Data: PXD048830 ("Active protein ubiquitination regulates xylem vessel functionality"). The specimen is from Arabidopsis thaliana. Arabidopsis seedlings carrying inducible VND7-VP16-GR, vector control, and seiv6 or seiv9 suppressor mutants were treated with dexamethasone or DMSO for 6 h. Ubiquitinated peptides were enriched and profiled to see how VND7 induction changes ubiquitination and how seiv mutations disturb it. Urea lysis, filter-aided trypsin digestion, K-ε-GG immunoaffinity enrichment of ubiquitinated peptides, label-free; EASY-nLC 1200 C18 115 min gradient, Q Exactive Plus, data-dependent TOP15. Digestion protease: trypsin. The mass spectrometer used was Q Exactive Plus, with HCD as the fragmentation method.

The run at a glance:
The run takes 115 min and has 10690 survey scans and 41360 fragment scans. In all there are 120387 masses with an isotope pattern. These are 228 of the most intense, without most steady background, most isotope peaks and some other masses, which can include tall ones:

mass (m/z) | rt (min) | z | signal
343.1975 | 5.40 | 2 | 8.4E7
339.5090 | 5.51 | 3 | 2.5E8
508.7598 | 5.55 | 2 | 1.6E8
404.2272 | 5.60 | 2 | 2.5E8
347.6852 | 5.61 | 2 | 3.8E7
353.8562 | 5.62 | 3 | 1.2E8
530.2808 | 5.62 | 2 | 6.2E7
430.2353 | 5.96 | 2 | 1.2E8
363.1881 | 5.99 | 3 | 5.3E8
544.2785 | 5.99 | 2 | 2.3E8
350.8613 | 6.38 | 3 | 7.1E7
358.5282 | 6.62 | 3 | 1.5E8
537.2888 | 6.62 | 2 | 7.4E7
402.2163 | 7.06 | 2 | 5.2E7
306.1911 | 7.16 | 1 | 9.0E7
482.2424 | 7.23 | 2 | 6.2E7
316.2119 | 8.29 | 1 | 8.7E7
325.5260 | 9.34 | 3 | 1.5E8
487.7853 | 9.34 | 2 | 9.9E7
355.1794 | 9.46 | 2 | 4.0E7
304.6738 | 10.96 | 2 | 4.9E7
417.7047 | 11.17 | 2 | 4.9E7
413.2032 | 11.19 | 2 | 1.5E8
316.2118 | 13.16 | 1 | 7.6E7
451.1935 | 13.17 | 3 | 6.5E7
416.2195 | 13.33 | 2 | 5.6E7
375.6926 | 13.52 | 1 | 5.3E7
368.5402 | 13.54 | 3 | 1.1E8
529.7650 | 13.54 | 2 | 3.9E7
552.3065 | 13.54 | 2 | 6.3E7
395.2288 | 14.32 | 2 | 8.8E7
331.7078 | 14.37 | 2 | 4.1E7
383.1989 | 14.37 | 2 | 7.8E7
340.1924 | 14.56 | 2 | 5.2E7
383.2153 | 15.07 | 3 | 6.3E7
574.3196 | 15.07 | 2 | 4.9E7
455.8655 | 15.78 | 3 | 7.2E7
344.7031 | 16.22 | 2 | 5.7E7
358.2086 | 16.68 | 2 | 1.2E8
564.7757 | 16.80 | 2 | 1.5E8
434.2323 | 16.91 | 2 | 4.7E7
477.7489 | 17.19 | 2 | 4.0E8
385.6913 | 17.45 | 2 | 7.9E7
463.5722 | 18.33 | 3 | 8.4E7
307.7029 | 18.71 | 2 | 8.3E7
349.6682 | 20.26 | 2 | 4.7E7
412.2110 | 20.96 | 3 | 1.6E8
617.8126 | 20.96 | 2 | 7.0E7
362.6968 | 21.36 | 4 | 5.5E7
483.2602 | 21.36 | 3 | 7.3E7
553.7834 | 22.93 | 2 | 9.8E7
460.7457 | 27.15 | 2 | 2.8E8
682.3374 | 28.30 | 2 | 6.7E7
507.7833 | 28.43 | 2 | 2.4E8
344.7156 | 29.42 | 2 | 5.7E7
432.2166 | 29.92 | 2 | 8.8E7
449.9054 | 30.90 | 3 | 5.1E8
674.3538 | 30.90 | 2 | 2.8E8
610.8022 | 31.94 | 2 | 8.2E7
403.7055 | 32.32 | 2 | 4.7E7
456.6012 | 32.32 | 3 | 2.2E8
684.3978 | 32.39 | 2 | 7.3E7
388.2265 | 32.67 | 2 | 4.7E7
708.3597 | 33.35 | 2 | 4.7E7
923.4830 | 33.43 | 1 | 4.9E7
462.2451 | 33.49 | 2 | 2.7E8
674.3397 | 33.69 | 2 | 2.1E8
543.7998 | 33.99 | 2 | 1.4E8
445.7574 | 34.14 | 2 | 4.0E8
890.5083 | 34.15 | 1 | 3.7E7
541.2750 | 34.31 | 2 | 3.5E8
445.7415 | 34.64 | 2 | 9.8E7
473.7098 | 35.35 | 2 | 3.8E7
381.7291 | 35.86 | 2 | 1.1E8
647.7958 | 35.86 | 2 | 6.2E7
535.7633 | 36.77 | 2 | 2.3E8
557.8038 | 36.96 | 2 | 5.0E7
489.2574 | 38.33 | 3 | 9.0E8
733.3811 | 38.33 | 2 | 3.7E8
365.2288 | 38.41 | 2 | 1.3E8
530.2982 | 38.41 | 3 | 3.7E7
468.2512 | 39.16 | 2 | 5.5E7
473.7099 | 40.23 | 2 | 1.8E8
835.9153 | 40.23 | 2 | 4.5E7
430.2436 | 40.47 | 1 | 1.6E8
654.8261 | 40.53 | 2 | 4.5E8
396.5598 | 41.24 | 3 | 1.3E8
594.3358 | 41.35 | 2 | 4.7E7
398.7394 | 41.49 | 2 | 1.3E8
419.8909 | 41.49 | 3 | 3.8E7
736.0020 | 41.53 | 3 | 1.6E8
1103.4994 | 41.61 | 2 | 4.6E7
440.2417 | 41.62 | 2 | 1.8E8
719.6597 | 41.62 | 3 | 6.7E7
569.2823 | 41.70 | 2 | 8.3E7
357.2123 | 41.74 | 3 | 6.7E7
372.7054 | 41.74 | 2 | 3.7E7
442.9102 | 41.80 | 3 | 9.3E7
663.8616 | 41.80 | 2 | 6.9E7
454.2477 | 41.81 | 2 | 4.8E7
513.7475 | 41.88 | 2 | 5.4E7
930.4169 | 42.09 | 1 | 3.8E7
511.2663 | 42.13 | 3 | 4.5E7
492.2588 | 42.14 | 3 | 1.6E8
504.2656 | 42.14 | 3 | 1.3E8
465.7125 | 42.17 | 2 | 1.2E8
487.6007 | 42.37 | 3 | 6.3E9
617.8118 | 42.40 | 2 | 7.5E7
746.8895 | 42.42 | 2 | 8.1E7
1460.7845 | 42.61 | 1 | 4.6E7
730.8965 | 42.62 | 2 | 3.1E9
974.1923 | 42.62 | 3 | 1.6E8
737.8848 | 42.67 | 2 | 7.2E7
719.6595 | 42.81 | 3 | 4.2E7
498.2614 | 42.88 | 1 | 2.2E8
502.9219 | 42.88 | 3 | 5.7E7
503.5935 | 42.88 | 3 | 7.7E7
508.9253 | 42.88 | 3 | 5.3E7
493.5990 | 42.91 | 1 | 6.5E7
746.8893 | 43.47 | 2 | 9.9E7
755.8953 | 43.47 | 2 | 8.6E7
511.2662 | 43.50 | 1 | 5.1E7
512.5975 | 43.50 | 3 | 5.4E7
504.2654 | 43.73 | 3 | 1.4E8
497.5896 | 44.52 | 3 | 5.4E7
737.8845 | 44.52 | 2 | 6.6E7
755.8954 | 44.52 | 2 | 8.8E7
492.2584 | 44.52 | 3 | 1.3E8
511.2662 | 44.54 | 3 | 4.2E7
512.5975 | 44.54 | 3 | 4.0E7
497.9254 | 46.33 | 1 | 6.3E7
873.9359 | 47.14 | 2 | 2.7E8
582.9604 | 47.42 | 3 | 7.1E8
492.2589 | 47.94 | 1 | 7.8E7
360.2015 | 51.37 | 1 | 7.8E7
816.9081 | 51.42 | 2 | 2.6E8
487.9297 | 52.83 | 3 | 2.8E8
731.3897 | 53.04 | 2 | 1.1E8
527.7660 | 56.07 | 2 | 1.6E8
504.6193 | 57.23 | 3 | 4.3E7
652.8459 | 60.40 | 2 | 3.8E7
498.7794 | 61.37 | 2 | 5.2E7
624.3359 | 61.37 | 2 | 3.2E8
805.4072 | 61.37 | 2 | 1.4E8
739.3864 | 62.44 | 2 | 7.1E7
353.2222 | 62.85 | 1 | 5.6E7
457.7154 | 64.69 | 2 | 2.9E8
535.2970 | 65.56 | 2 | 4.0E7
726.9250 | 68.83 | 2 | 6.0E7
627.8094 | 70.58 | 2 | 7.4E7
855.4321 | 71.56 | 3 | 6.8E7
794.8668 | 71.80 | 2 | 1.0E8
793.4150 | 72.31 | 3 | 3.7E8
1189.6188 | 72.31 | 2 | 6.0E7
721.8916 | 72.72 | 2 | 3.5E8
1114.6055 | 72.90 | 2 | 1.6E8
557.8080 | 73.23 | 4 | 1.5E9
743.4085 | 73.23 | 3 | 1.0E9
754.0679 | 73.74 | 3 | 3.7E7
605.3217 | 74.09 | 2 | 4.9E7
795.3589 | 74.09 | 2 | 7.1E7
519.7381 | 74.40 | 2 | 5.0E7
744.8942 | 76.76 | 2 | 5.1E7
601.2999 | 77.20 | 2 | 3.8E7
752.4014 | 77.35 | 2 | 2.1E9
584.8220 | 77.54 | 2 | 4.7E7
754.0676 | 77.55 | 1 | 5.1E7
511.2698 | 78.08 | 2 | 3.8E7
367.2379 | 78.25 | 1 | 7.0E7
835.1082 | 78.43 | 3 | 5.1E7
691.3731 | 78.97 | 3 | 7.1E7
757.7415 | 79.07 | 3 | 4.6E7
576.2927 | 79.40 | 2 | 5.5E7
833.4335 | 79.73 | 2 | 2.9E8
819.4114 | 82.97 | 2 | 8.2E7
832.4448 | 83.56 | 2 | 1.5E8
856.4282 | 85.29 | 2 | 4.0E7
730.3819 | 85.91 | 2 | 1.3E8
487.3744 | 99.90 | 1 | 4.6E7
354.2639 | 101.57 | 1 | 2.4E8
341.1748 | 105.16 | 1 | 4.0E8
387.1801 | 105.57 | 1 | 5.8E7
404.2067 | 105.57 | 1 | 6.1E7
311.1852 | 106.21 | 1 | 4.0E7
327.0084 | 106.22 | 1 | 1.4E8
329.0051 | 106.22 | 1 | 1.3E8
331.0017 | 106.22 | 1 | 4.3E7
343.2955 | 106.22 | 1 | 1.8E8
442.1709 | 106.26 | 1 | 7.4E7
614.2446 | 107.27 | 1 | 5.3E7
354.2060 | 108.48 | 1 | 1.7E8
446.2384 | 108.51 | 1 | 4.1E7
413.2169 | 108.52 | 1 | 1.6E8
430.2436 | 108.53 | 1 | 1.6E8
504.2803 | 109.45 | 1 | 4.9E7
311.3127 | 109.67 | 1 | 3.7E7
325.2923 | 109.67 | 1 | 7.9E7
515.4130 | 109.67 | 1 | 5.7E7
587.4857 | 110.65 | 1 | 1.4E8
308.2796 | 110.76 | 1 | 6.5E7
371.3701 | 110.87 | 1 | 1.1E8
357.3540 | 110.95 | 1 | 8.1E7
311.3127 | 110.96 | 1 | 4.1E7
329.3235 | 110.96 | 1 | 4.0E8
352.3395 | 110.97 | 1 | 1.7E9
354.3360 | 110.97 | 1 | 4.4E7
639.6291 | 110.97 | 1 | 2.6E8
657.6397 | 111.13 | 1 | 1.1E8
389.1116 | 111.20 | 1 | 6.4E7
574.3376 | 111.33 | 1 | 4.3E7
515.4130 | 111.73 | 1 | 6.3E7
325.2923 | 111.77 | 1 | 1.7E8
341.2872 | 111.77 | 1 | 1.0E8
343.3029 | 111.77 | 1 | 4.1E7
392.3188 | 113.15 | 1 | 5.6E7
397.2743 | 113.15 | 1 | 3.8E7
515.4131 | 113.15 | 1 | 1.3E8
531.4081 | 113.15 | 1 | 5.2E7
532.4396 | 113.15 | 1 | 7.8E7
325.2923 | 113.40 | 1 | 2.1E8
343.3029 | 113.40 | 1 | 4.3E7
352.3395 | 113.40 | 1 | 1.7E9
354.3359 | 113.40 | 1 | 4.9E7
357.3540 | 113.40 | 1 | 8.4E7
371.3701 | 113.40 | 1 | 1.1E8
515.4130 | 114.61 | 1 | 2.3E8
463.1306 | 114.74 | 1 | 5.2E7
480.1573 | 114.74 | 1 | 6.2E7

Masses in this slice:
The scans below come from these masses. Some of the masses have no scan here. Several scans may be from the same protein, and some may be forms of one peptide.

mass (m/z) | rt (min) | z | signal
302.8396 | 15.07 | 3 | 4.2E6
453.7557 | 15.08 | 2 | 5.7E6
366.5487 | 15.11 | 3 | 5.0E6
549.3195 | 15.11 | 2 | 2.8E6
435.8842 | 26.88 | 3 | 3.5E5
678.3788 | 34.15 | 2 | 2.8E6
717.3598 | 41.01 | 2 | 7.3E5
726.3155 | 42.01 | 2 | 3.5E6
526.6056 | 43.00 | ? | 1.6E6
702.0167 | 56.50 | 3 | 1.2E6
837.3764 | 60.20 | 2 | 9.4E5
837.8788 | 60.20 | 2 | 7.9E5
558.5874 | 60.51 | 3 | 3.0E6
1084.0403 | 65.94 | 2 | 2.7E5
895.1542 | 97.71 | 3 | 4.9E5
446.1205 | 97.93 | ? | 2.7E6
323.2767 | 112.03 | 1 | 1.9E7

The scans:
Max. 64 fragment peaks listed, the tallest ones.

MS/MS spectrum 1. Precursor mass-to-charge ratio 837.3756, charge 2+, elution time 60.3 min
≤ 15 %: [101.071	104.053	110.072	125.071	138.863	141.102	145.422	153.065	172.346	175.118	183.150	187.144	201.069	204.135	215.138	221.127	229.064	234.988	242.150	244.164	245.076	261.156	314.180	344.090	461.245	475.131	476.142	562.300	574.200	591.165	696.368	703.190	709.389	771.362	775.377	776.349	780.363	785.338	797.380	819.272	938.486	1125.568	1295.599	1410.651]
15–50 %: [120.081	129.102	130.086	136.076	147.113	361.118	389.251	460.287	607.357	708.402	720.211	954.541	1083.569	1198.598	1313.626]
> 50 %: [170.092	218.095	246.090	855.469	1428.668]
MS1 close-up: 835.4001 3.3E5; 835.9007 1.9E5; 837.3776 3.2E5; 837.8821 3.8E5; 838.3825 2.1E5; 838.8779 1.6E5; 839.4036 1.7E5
Call: NMDDDEVFTFAK[+114.0429]K - 0.99
Assignments: 147.113 -> y1+ | 389.251 -> y2+ | 460.287 -> y3+ | 607.357 -> y4+ | 708.402 -> y5+ | 855.469 -> y6+ | 954.541 -> y7+ | 1083.569 -> y8+ | 1198.598 -> y9+ | 1313.626 -> y10+ | 1428.668 -> y11+ | 780.363 -> y12++ | 246.090 -> b2+ | 361.118 -> b3+ | 476.142 -> b4+ | 591.165 -> b5+ | 720.211 -> b6+ | 819.272 -> b7+ | 129.102 -> y1-H2O+ | 130.086 -> y1-NH3+ | 1410.651 -> y11-H2O+ | 771.362 -> y12-H2O++ | 229.064 -> b2-NH3+ | 344.090 -> b3-NH3+ | 703.190 -> b6-NH3+ | 218.095 -> a2+ | 245.076 -> int DE | 314.180 -> int AK[+114.0429] | 475.131 -> int DDDE | 562.300 -> int TFAK[+114.0429] | 104.053 -> immonium M | 120.081 -> immonium F

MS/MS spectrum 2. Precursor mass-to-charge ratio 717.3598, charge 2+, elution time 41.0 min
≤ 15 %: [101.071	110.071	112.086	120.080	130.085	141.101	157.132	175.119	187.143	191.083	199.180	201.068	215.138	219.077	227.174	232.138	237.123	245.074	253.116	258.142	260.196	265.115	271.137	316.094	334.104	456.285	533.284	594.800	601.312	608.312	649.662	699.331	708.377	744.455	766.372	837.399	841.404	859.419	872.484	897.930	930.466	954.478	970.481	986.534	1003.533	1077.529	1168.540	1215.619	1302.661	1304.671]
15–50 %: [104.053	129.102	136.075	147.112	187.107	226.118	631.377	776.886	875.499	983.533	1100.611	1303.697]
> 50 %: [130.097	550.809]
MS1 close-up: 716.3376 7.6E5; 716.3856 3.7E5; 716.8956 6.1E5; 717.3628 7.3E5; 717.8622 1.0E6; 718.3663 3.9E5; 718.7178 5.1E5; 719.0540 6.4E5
Call: MSDPQMIK[+114.0429]EIK - 0.99
Assignments: 147.112 -> y1+ | 260.196 -> y2+ | 631.377 -> y4+ | 744.455 -> y5+ | 875.499 -> y6+ | 1100.611 -> y8+ | 550.809 -> y8++ | 1215.619 -> y9+ | 1302.661 -> y10+ | 219.077 -> b2+ | 334.104 -> b3+ | 129.102 -> y1-H2O+ | 130.085 -> y1-NH3+ | 986.534 -> y7-NH3+ | 201.068 -> b2-H2O+ | 316.094 -> b3-H2O+ | 191.083 -> a2+ | 101.071 -> immonium Q | 104.053 -> immonium M

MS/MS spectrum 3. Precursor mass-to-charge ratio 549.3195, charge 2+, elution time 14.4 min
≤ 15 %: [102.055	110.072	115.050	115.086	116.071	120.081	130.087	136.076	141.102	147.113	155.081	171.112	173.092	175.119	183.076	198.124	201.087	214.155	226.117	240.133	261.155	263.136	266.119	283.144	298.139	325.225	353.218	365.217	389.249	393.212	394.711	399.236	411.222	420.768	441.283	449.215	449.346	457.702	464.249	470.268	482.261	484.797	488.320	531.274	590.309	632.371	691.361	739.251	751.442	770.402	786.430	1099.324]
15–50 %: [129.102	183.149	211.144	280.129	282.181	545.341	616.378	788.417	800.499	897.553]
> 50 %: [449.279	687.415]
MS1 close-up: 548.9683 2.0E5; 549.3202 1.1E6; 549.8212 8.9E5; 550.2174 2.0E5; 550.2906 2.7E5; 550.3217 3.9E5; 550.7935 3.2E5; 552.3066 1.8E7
Call: EAPLAAGVK[+114.0429]K - 0.99
Assignments: 147.113 -> y1+ | 389.249 -> y2+ | 488.320 -> y3+ | 545.341 -> y4+ | 616.378 -> y5+ | 687.415 -> y6+ | 800.499 -> y7+ | 897.553 -> y8+ | 449.279 -> y8++ | 484.797 -> y9++ | 201.087 -> b2+ | 298.139 -> b3+ | 411.222 -> b4+ | 482.261 -> b5+ | 129.102 -> y1-H2O+ | 130.087 -> y1-NH3+ | 183.076 -> b2-H2O+ | 280.129 -> b3-H2O+ | 393.212 -> b4-H2O+ | 464.249 -> b5-H2O+ | 102.055 -> a1+ | 173.092 -> a2+ | 183.149 -> int PL-CO | 211.144 -> int PL | 282.181 -> int APL | 353.218 -> int APLA | 399.236 -> int GVK[+114.0429]

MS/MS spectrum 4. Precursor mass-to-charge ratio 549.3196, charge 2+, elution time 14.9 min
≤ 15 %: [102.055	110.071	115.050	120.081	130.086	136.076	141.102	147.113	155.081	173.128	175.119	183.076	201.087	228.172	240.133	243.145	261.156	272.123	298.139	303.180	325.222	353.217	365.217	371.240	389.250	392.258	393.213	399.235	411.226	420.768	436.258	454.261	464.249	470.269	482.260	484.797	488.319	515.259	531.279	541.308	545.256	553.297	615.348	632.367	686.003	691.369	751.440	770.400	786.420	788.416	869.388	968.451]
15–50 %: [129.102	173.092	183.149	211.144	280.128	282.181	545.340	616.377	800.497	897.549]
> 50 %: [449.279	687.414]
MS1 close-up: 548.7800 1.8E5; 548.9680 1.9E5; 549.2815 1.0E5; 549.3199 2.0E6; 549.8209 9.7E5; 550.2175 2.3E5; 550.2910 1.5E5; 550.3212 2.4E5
Same precursor as scan 3. The peaks in common include that scan's y3+, y4+, y5+, y6+, y7+, y8+, y8++ and y9++.
Call: EAPLAAGVK[+114.0429]K - 0.99
Assignments: 147.113 -> y1+ | 389.250 -> y2+ | 488.319 -> y3+ | 545.340 -> y4+ | 616.377 -> y5+ | 687.414 -> y6+ | 800.497 -> y7+ | 897.549 -> y8+ | 449.279 -> y8++ | 484.797 -> y9++ | 201.087 -> b2+ | 298.139 -> b3+ | 411.226 -> b4+ | 482.260 -> b5+ | 553.297 -> b6+ | 129.102 -> y1-H2O+ | 130.086 -> y1-NH3+ | 371.240 -> y2-H2O+ | 183.076 -> b2-H2O+ | 280.128 -> b3-H2O+ | 393.213 -> b4-H2O+ | 464.249 -> b5-H2O+ | 102.055 -> a1+ | 173.092 -> a2+ | 183.149 -> int PL-CO | 211.144 -> int PL | 282.181 -> int APL | 353.217 -> int APLA | 399.235 -> int GVK[+114.0429] | 470.269 -> int AGVK[+114.0429]

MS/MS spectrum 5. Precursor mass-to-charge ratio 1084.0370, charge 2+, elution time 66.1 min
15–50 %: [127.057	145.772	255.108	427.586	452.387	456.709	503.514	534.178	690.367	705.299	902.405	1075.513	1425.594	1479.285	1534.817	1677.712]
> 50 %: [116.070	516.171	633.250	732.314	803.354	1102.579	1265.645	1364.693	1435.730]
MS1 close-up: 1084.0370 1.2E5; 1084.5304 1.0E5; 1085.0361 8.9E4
Call: [+42.0106]-M[+15.9949]EGTGVVAVYGNGAITEAK[+114.0429]K - 0.90
Assignments: 690.367 -> y5+ | 1102.579 -> y10+ | 1265.645 -> y11+ | 1364.693 -> y12+ | 1435.730 -> y13+ | 1534.817 -> y14+ | 534.178 -> b5+ | 633.250 -> b6+ | 732.314 -> b7+ | 803.354 -> b8+ | 902.405 -> b9+ | 516.171 -> b5-H2O+ | 1075.513 -> parent-NH3++

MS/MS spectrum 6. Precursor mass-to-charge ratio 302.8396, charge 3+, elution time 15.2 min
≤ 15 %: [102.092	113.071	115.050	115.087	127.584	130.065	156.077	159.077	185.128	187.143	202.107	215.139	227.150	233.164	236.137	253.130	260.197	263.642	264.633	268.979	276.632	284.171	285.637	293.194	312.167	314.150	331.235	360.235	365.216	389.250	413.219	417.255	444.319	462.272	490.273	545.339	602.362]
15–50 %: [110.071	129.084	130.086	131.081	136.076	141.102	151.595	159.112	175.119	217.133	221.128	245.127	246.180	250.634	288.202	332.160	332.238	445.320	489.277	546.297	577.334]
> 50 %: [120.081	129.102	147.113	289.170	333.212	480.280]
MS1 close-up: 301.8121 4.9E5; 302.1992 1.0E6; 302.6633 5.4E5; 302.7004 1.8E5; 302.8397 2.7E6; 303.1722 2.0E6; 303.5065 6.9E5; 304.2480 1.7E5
Call: K[+114.0429]SPFSVK - 0.99
Assignments: 147.113 -> y1+ | 246.180 -> y2+ | 333.212 -> y3+ | 480.280 -> y4+ | 577.334 -> y5+ | 289.170 -> y5++ | 129.102 -> y1-H2O+ | 130.086 -> y1-NH3+ | 462.272 -> y4-H2O+ | 312.167 -> b2-H2O+ | 314.150 -> int SPF-H2O | 332.160 -> int SPF | 120.081 -> immonium F

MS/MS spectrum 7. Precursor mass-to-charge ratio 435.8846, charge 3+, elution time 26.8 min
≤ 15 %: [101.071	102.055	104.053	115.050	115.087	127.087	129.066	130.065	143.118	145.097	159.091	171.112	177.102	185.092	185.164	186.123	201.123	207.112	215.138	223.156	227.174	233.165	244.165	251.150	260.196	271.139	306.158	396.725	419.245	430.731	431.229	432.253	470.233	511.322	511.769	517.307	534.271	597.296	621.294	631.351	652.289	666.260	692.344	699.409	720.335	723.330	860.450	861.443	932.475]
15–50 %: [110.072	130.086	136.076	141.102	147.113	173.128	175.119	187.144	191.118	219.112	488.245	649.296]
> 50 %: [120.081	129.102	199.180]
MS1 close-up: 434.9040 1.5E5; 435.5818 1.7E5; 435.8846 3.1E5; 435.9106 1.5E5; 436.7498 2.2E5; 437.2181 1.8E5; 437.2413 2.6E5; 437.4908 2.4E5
Call: K[+114.0429]SASPADDLMR picked at isotope +1 - 0.90
Assignments: 175.119 -> y1+ | 306.158 -> y2+ | 419.245 -> y3+ | 534.271 -> y4+ | 649.296 -> y5+ | 720.335 -> y6+ | 488.245 -> b4+ | 470.233 -> b4-H2O+ | 104.053 -> immonium M

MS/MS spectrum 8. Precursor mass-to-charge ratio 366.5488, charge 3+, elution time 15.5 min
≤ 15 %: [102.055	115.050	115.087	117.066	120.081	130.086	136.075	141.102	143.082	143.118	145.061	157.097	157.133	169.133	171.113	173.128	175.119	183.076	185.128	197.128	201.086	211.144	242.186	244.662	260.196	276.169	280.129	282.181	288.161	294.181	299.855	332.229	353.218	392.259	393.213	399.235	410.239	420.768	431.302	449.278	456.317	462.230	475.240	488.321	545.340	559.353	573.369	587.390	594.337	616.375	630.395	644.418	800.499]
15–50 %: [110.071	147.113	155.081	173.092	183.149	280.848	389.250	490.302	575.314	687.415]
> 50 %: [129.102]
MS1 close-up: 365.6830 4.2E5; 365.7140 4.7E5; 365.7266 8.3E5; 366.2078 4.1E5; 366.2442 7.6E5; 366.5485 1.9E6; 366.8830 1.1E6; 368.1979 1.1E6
The same neutral mass as scan 4, at another charge. Recurring here: scan 4's y1+, y2+, y3+, y4+, y5+, y6+, y7+ and y8++.
Call: EAPLAAGVK[+114.0429]K - 0.99
Assignments: 147.113 -> y1+ | 389.250 -> y2+ | 488.321 -> y3+ | 244.662 -> y3++ | 545.340 -> y4+ | 616.375 -> y5+ | 687.415 -> y6+ | 800.499 -> y7+ | 449.278 -> y8++ | 299.855 -> y8+++ | 201.086 -> b2+ | 129.102 -> y1-H2O+ | 130.086 -> y1-NH3+ | 183.076 -> b2-H2O+ | 280.129 -> b3-H2O+ | 393.213 -> b4-H2O+ | 102.055 -> a1+ | 173.092 -> a2+ | 282.181 -> int APL | 353.218 -> int APLA | 399.235 -> int GVK[+114.0429] | 410.239 -> int PLAAG

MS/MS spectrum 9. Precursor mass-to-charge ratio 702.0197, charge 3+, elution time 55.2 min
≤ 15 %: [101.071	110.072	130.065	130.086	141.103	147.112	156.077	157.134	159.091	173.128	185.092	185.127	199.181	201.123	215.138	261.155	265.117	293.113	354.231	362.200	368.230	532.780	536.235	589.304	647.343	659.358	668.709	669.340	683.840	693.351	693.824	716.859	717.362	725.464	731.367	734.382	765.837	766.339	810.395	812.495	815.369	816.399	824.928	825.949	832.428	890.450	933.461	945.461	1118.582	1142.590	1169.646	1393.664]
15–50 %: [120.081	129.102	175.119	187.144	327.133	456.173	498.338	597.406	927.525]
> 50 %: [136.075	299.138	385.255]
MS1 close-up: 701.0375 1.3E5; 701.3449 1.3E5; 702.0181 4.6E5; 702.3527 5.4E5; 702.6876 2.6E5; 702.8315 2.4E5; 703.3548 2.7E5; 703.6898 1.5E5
Call: YYEYSTQK[+114.0429]DSQVIPIR - 0.99
Assignments: 175.119 -> y1+ | 385.255 -> y3+ | 498.338 -> y4+ | 597.406 -> y5+ | 725.464 -> y6+ | 812.495 -> y7+ | 927.525 -> y8+ | 824.928 -> y13++ | 327.133 -> b2+ | 456.173 -> b3+ | 368.230 -> y3-NH3+ | 299.138 -> a2+ | 265.117 -> int YE-CO | 293.113 -> int YE | 101.071 -> immonium Q | 136.075 -> immonium Y

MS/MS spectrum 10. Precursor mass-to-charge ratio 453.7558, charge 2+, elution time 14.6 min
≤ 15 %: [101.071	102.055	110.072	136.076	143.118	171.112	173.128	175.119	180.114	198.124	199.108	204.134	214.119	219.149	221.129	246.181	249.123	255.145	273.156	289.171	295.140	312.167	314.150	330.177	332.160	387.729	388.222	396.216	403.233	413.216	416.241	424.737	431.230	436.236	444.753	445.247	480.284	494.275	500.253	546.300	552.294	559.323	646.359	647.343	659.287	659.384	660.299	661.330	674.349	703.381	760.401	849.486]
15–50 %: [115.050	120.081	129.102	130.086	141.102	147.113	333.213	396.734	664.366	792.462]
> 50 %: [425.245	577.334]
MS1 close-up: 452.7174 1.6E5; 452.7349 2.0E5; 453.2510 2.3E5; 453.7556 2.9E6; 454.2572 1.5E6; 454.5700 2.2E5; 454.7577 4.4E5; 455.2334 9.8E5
The same neutral mass as scan 6, in a different charge state. Recurring here: that scan's y1+, y2+, y3+, y4+, y5+ and y5++.
Call: K[+114.0429]SPFSVK - 0.99
Assignments: 147.113 -> y1+ | 246.181 -> y2+ | 333.213 -> y3+ | 480.284 -> y4+ | 577.334 -> y5+ | 289.171 -> y5++ | 664.366 -> y6+ | 330.177 -> b2+ | 661.330 -> b5+ | 760.401 -> b6+ | 129.102 -> y1-H2O+ | 130.086 -> y1-NH3+ | 559.323 -> y5-H2O+ | 646.359 -> y6-H2O+ | 647.343 -> y6-NH3+ | 312.167 -> b2-H2O+ | 444.753 -> parent-H2O++ | 445.247 -> parent-NH3++ | 314.150 -> int SPF-H2O | 332.160 -> int SPF | 431.230 -> int PFSV | 120.081 -> immonium F

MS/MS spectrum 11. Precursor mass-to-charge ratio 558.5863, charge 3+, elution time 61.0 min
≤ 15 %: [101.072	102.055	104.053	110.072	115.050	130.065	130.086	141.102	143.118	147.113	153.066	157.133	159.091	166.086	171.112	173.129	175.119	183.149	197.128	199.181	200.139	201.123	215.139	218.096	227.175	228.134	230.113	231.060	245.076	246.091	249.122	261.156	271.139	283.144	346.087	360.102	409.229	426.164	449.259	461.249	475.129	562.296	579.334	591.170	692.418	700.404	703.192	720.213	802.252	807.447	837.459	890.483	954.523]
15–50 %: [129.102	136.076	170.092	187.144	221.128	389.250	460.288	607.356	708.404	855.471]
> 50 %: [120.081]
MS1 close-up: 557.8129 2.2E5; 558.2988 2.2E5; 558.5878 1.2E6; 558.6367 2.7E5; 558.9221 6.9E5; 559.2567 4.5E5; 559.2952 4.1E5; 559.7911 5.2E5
The same neutral mass as scan 1, in a different charge state. Recurring here: that scan's b5+, b6+, y1+, y2+, y3+, y4+, y5+ and y6+.
Call: NMDDDEVFTFAK[+114.0429]K - 0.99
Assignments: 147.113 -> y1+ | 389.250 -> y2+ | 460.288 -> y3+ | 607.356 -> y4+ | 708.404 -> y5+ | 855.471 -> y6+ | 246.091 -> b2+ | 591.170 -> b5+ | 720.213 -> b6+ | 129.102 -> y1-H2O+ | 130.086 -> y1-NH3+ | 837.459 -> y6-H2O+ | 703.192 -> b6-NH3+ | 802.252 -> b7-NH3+ | 218.096 -> a2+ | 221.128 -> int FT-CO | 231.060 -> int DD | 245.076 -> int DE | 249.122 -> int FT | 346.087 -> int DDD | 360.102 -> int DDE | 461.249 -> int FAK[+114.0429] | 475.129 -> int DDDE | 562.296 -> int TFAK[+114.0429] | 102.055 -> immonium E | 104.053 -> immonium M | 120.081 -> immonium F

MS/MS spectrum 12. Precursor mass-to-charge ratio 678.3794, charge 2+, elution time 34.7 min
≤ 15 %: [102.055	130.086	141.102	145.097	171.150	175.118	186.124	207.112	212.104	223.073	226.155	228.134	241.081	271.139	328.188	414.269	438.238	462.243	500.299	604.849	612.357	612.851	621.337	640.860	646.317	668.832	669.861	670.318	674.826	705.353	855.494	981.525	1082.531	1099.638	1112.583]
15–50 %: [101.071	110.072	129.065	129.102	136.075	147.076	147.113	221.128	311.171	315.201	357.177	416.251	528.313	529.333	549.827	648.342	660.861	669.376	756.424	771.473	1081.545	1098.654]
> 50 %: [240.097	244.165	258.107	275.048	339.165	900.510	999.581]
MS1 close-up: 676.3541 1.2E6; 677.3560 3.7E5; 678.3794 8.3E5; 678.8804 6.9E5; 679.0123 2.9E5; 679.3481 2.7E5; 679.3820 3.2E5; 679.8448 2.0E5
Call: EQVVEK[+114.0429]LTAPK - 0.99
Assignments: 147.113 -> y1+ | 244.165 -> y2+ | 315.201 -> y3+ | 416.251 -> y4+ | 529.333 -> y5+ | 771.473 -> y6+ | 900.510 -> y7+ | 999.581 -> y8+ | 500.299 -> y8++ | 1098.654 -> y9+ | 549.827 -> y9++ | 258.107 -> b2+ | 357.177 -> b3+ | 1112.583 -> b9+ | 129.102 -> y1-H2O+ | 130.086 -> y1-NH3+ | 226.155 -> y2-H2O+ | 604.849 -> y10-H2O++ | 240.097 -> b2-H2O+ | 241.081 -> b2-NH3+ | 339.165 -> b3-H2O+ | 438.238 -> b4-H2O+ | 462.243 -> b7-NH3++ | 102.055 -> a1+ | 669.376 -> parent-H2O++ | 669.861 -> parent-NH3++ | 228.134 -> int QV | 328.188 -> int VVE | 528.313 -> int K[+114.0429]LTA | 101.071 -> immonium Q

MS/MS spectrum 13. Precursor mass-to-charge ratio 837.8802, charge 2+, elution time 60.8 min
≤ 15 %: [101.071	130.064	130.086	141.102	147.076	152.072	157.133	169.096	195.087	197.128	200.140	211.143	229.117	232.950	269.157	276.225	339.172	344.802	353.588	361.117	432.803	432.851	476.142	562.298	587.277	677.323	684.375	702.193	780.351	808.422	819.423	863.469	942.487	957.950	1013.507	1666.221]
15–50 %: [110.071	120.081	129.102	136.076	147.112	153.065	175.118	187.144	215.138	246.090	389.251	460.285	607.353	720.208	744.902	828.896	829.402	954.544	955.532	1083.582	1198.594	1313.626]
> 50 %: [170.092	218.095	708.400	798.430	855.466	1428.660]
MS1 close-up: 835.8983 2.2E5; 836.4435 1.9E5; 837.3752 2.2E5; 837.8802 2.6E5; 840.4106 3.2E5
Call: NMDDDEVFTFAK[+114.0429]K picked at isotope +1 - 0.99
Assignments: 147.112 -> y1+ | 389.251 -> y2+ | 460.285 -> y3+ | 607.353 -> y4+ | 708.400 -> y5+ | 855.466 -> y6+ | 954.544 -> y7+ | 1083.582 -> y8+ | 1198.594 -> y9+ | 1313.626 -> y10+ | 1428.660 -> y11+ | 780.351 -> y12++ | 246.090 -> b2+ | 361.117 -> b3+ | 476.142 -> b4+ | 720.208 -> b6+ | 129.102 -> y1-H2O+ | 130.086 -> y1-NH3+ | 702.193 -> b6-H2O+ | 218.095 -> a2+ | 229.117 -> int EV | 562.298 -> int TFAK[+114.0429] | 120.081 -> immonium F

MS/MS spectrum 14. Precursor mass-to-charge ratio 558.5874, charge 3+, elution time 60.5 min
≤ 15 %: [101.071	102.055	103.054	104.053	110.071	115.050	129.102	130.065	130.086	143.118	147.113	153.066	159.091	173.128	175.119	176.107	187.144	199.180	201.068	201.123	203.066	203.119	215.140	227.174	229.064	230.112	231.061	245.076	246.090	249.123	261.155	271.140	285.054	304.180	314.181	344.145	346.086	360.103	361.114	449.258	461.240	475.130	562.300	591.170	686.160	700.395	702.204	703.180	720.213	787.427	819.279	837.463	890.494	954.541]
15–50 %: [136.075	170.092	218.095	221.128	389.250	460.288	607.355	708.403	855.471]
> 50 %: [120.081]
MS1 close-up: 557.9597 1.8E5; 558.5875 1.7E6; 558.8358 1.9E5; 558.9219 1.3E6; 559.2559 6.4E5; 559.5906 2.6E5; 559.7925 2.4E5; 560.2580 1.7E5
The same precursor as scan 11. The peaks in common include that scan's b5+, b6+, y1+, y2+, y3+, y4+, y5+ and y6+.
Call: NMDDDEVFTFAK[+114.0429]K - 0.99
Assignments: 147.113 -> y1+ | 389.250 -> y2+ | 460.288 -> y3+ | 607.355 -> y4+ | 304.180 -> y4++ | 708.403 -> y5+ | 855.471 -> y6+ | 954.541 -> y7+ | 246.090 -> b2+ | 361.114 -> b3+ | 591.170 -> b5+ | 720.213 -> b6+ | 819.279 -> b7+ | 129.102 -> y1-H2O+ | 130.086 -> y1-NH3+ | 837.463 -> y6-H2O+ | 229.064 -> b2-NH3+ | 702.204 -> b6-H2O+ | 703.180 -> b6-NH3+ | 218.095 -> a2+ | 203.066 -> int DD-CO | 221.128 -> int FT-CO | 231.061 -> int DD | 245.076 -> int DE | 249.123 -> int FT | 314.181 -> int AK[+114.0429] | 344.145 -> int DEV | 346.086 -> int DDD | 360.103 -> int DDE | 475.130 -> int DDDE | 562.300 -> int TFAK[+114.0429] | 102.055 -> immonium E | 104.053 -> immonium M | 120.081 -> immonium F

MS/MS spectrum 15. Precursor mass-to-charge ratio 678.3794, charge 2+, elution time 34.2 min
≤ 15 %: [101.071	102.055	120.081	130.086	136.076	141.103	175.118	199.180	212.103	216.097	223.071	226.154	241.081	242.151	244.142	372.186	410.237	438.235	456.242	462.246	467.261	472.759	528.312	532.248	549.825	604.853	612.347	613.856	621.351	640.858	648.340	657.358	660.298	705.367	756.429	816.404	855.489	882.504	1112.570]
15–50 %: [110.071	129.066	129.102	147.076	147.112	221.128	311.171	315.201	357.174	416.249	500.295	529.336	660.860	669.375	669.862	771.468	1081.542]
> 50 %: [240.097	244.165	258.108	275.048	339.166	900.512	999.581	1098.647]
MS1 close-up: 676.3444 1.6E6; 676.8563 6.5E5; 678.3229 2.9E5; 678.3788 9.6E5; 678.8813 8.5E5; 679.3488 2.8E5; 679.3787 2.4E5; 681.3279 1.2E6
The same precursor as scan 12. Recurring here: that scan's y4+, y5+, y6+, y7+, y8+, y8++, y9+ and y9++.
Call: EQVVEK[+114.0429]LTAPK - 0.99
Assignments: 147.112 -> y1+ | 244.165 -> y2+ | 315.201 -> y3+ | 416.249 -> y4+ | 529.336 -> y5+ | 771.468 -> y6+ | 900.512 -> y7+ | 999.581 -> y8+ | 500.295 -> y8++ | 1098.647 -> y9+ | 549.825 -> y9++ | 613.856 -> y10++ | 258.108 -> b2+ | 357.174 -> b3+ | 456.242 -> b4+ | 129.102 -> y1-H2O+ | 130.086 -> y1-NH3+ | 226.154 -> y2-H2O+ | 882.504 -> y7-H2O+ | 604.853 -> y10-H2O++ | 240.097 -> b2-H2O+ | 241.081 -> b2-NH3+ | 339.166 -> b3-H2O+ | 438.235 -> b4-H2O+ | 462.246 -> b7-NH3++ | 102.055 -> a1+ | 669.375 -> parent-H2O++ | 669.862 -> parent-NH3++ | 372.186 -> int EK[+114.0429] | 528.312 -> int K[+114.0429]LTA | 101.071 -> immonium Q

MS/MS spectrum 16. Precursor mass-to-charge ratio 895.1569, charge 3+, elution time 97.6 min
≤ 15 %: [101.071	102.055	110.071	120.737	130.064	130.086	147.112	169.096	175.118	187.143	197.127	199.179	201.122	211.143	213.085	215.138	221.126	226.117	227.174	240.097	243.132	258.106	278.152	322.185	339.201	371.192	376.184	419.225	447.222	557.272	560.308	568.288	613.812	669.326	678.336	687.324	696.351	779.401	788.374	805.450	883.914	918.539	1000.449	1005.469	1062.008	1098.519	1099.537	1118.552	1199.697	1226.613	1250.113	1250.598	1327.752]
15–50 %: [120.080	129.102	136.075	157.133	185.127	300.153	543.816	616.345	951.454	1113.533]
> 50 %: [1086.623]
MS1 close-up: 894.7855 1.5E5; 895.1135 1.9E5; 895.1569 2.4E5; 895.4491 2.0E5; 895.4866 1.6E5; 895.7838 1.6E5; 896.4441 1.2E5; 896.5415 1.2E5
Call: TK[+114.0429]DLDTPDLLEQLPALQELLFR picked at isotope +1 - 0.99
Assignments: 175.118 -> y1+ | 322.185 -> y2+ | 339.201 -> y5++ | 805.450 -> y6+ | 918.539 -> y7+ | 1086.623 -> y9+ | 543.816 -> y9++ | 1199.697 -> y10+ | 1327.752 -> y11+ | 687.324 -> b5+ | 788.374 -> b6+ | 1000.449 -> b8+ | 1113.533 -> b9+ | 557.272 -> b9++ | 1226.613 -> b10+ | 613.812 -> b10++ | 678.336 -> b11++ | 371.192 -> int LEQ | 696.351 -> int PDLLEQ | 101.071 -> immonium Q | 102.055 -> immonium E | 120.080 -> immonium F

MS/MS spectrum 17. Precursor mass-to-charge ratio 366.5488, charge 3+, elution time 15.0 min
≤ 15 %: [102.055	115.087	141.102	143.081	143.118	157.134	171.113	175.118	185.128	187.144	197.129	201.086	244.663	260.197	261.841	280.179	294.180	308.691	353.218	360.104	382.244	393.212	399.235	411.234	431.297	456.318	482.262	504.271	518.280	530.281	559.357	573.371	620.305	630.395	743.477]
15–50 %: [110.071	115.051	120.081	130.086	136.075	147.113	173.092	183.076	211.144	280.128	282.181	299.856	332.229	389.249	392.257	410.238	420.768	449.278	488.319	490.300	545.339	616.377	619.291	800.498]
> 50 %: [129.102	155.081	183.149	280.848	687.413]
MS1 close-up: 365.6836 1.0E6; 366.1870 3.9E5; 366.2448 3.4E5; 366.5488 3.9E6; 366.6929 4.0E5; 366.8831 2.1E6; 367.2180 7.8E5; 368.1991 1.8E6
Same precursor as scan 8. The peaks in common include scan 8's y3+, y3++, y4+, y5+, y6+, y7+, y8++ and y8+++.
Call: EAPLAAGVK[+114.0429]K - 0.99
Assignments: 147.113 -> y1+ | 389.249 -> y2+ | 488.319 -> y3+ | 244.663 -> y3++ | 545.339 -> y4+ | 616.377 -> y5+ | 308.691 -> y5++ | 687.413 -> y6+ | 800.498 -> y7+ | 449.278 -> y8++ | 299.856 -> y8+++ | 201.086 -> b2+ | 482.262 -> b5+ | 129.102 -> y1-H2O+ | 130.086 -> y1-NH3+ | 183.076 -> b2-H2O+ | 280.128 -> b3-H2O+ | 393.212 -> b4-H2O+ | 102.055 -> a1+ | 173.092 -> a2+ | 282.181 -> int APL | 353.218 -> int APLA | 399.235 -> int GVK[+114.0429] | 410.238 -> int PLAAG

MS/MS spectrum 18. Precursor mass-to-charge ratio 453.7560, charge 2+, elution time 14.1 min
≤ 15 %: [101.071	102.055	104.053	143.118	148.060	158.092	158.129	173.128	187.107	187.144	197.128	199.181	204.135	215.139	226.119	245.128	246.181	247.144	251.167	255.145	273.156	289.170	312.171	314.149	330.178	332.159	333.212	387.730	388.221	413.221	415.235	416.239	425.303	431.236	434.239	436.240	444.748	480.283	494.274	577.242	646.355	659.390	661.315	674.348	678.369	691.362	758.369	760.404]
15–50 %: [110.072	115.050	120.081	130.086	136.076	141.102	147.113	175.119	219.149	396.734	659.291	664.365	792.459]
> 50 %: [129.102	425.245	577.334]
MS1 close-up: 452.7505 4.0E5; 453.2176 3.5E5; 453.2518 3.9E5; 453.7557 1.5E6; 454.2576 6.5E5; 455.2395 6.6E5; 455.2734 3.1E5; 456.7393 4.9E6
The same precursor as scan 10. Shared peaks include scan 10's b6+, y1+, y2+, y3+, y4+, y5+, y5++ and y6+.
Call: K[+114.0429]SPFSVK - 0.99
Assignments: 147.113 -> y1+ | 246.181 -> y2+ | 333.212 -> y3+ | 480.283 -> y4+ | 577.334 -> y5+ | 289.170 -> y5++ | 664.365 -> y6+ | 330.178 -> b2+ | 760.404 -> b6+ | 129.102 -> y1-H2O+ | 130.086 -> y1-NH3+ | 646.355 -> y6-H2O+ | 312.171 -> b2-H2O+ | 444.748 -> parent-H2O++ | 314.149 -> int SPF-H2O | 332.159 -> int SPF | 120.081 -> immonium F

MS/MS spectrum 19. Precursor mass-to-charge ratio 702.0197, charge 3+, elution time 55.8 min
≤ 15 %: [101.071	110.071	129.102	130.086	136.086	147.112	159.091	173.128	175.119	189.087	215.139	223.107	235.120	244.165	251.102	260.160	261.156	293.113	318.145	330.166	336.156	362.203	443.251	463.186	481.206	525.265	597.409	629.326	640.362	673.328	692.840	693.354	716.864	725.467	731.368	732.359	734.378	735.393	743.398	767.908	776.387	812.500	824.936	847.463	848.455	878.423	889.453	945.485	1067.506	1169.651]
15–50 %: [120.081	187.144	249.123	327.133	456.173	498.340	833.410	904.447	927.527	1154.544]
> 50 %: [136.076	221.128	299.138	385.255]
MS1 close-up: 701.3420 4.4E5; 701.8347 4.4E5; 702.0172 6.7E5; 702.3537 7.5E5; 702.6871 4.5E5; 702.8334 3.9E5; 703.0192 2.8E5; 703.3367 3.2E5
The same precursor as scan 9. The peaks in common include scan 9's y1+, y3+, y4+, y5+, y6+, y7+, y8+ and y13++.
Call: YYEYSTQK[+114.0429]DSQVIPIR - 0.99
Assignments: 175.119 -> y1+ | 385.255 -> y3+ | 498.340 -> y4+ | 597.409 -> y5+ | 725.467 -> y6+ | 812.500 -> y7+ | 927.527 -> y8+ | 1169.651 -> y9+ | 743.398 -> y12++ | 824.936 -> y13++ | 889.453 -> y14++ | 327.133 -> b2+ | 456.173 -> b3+ | 640.362 -> y10-H2O++ | 299.138 -> a2+ | 189.087 -> int ST | 223.107 -> int YS-CO | 251.102 -> int YS | 293.113 -> int YE | 101.071 -> immonium Q | 136.076 -> immonium Y

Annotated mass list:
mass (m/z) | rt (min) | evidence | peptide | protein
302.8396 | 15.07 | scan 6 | K[+114.0429]SPFSVK | PDX13 (or a close relative)
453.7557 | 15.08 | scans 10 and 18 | K[+114.0429]SPFSVK | PDX13 (or a close relative)
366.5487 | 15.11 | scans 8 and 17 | EAPLAAGVK[+114.0429]K | At5g35200
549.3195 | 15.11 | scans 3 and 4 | EAPLAAGVK[+114.0429]K | At5g35200
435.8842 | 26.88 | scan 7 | K[+114.0429]SASPADDLMR picked at isotope +1 | At2g21390
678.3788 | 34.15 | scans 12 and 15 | EQVVEK[+114.0429]LTAPK | At5g35200
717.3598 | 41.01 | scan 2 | MSDPQMIK[+114.0429]EIK | PDX13
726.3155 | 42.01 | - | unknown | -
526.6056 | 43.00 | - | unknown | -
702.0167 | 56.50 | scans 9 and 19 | YYEYSTQK[+114.0429]DSQVIPIR | At2g21390
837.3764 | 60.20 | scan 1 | NMDDDEVFTFAK[+114.0429]K | PDX13 (or a close relative)
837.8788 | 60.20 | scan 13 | NMDDDEVFTFAK[+114.0429]K picked at isotope +1 | PDX13 (or a close relative)
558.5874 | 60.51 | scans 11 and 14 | NMDDDEVFTFAK[+114.0429]K | PDX13 (or a close relative)
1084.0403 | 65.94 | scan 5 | [+42.0106]-M[+15.9949]EGTGVVAVYGNGAITEAK[+114.0429]K | PDX13
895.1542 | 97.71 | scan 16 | TK[+114.0429]DLDTPDLLEQLPALQELLFR picked at isotope +1 | At5g35200
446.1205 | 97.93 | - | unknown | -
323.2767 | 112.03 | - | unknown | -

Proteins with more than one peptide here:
- Scans 1, 2, 5, 6, 10, 11, 13, 14 and 18: 4 peptides of Pyridoxal 5'-phosphate synthase subunit PDX1.3 (PDX13, Q8L940). These scans cover residues 1-26, 77-87 and 192-204 of its 309 residues. 2 of the peptides could also come from a close relative.
- Scans 3, 4, 8, 12, 15, 16 and 17: 3 peptides of Putative clathrin assembly protein At5g35200 (At5g35200, Q9LHS0). These scans cover residues 173-194 and 302-322 of its 544 residues.
- Scans 7, 9 and 19: 2 peptides of Coatomer subunit alpha-2 (At2g21390, Q9SJT9). These scans cover residues 170-180 and 342-357 of its 1218 residues.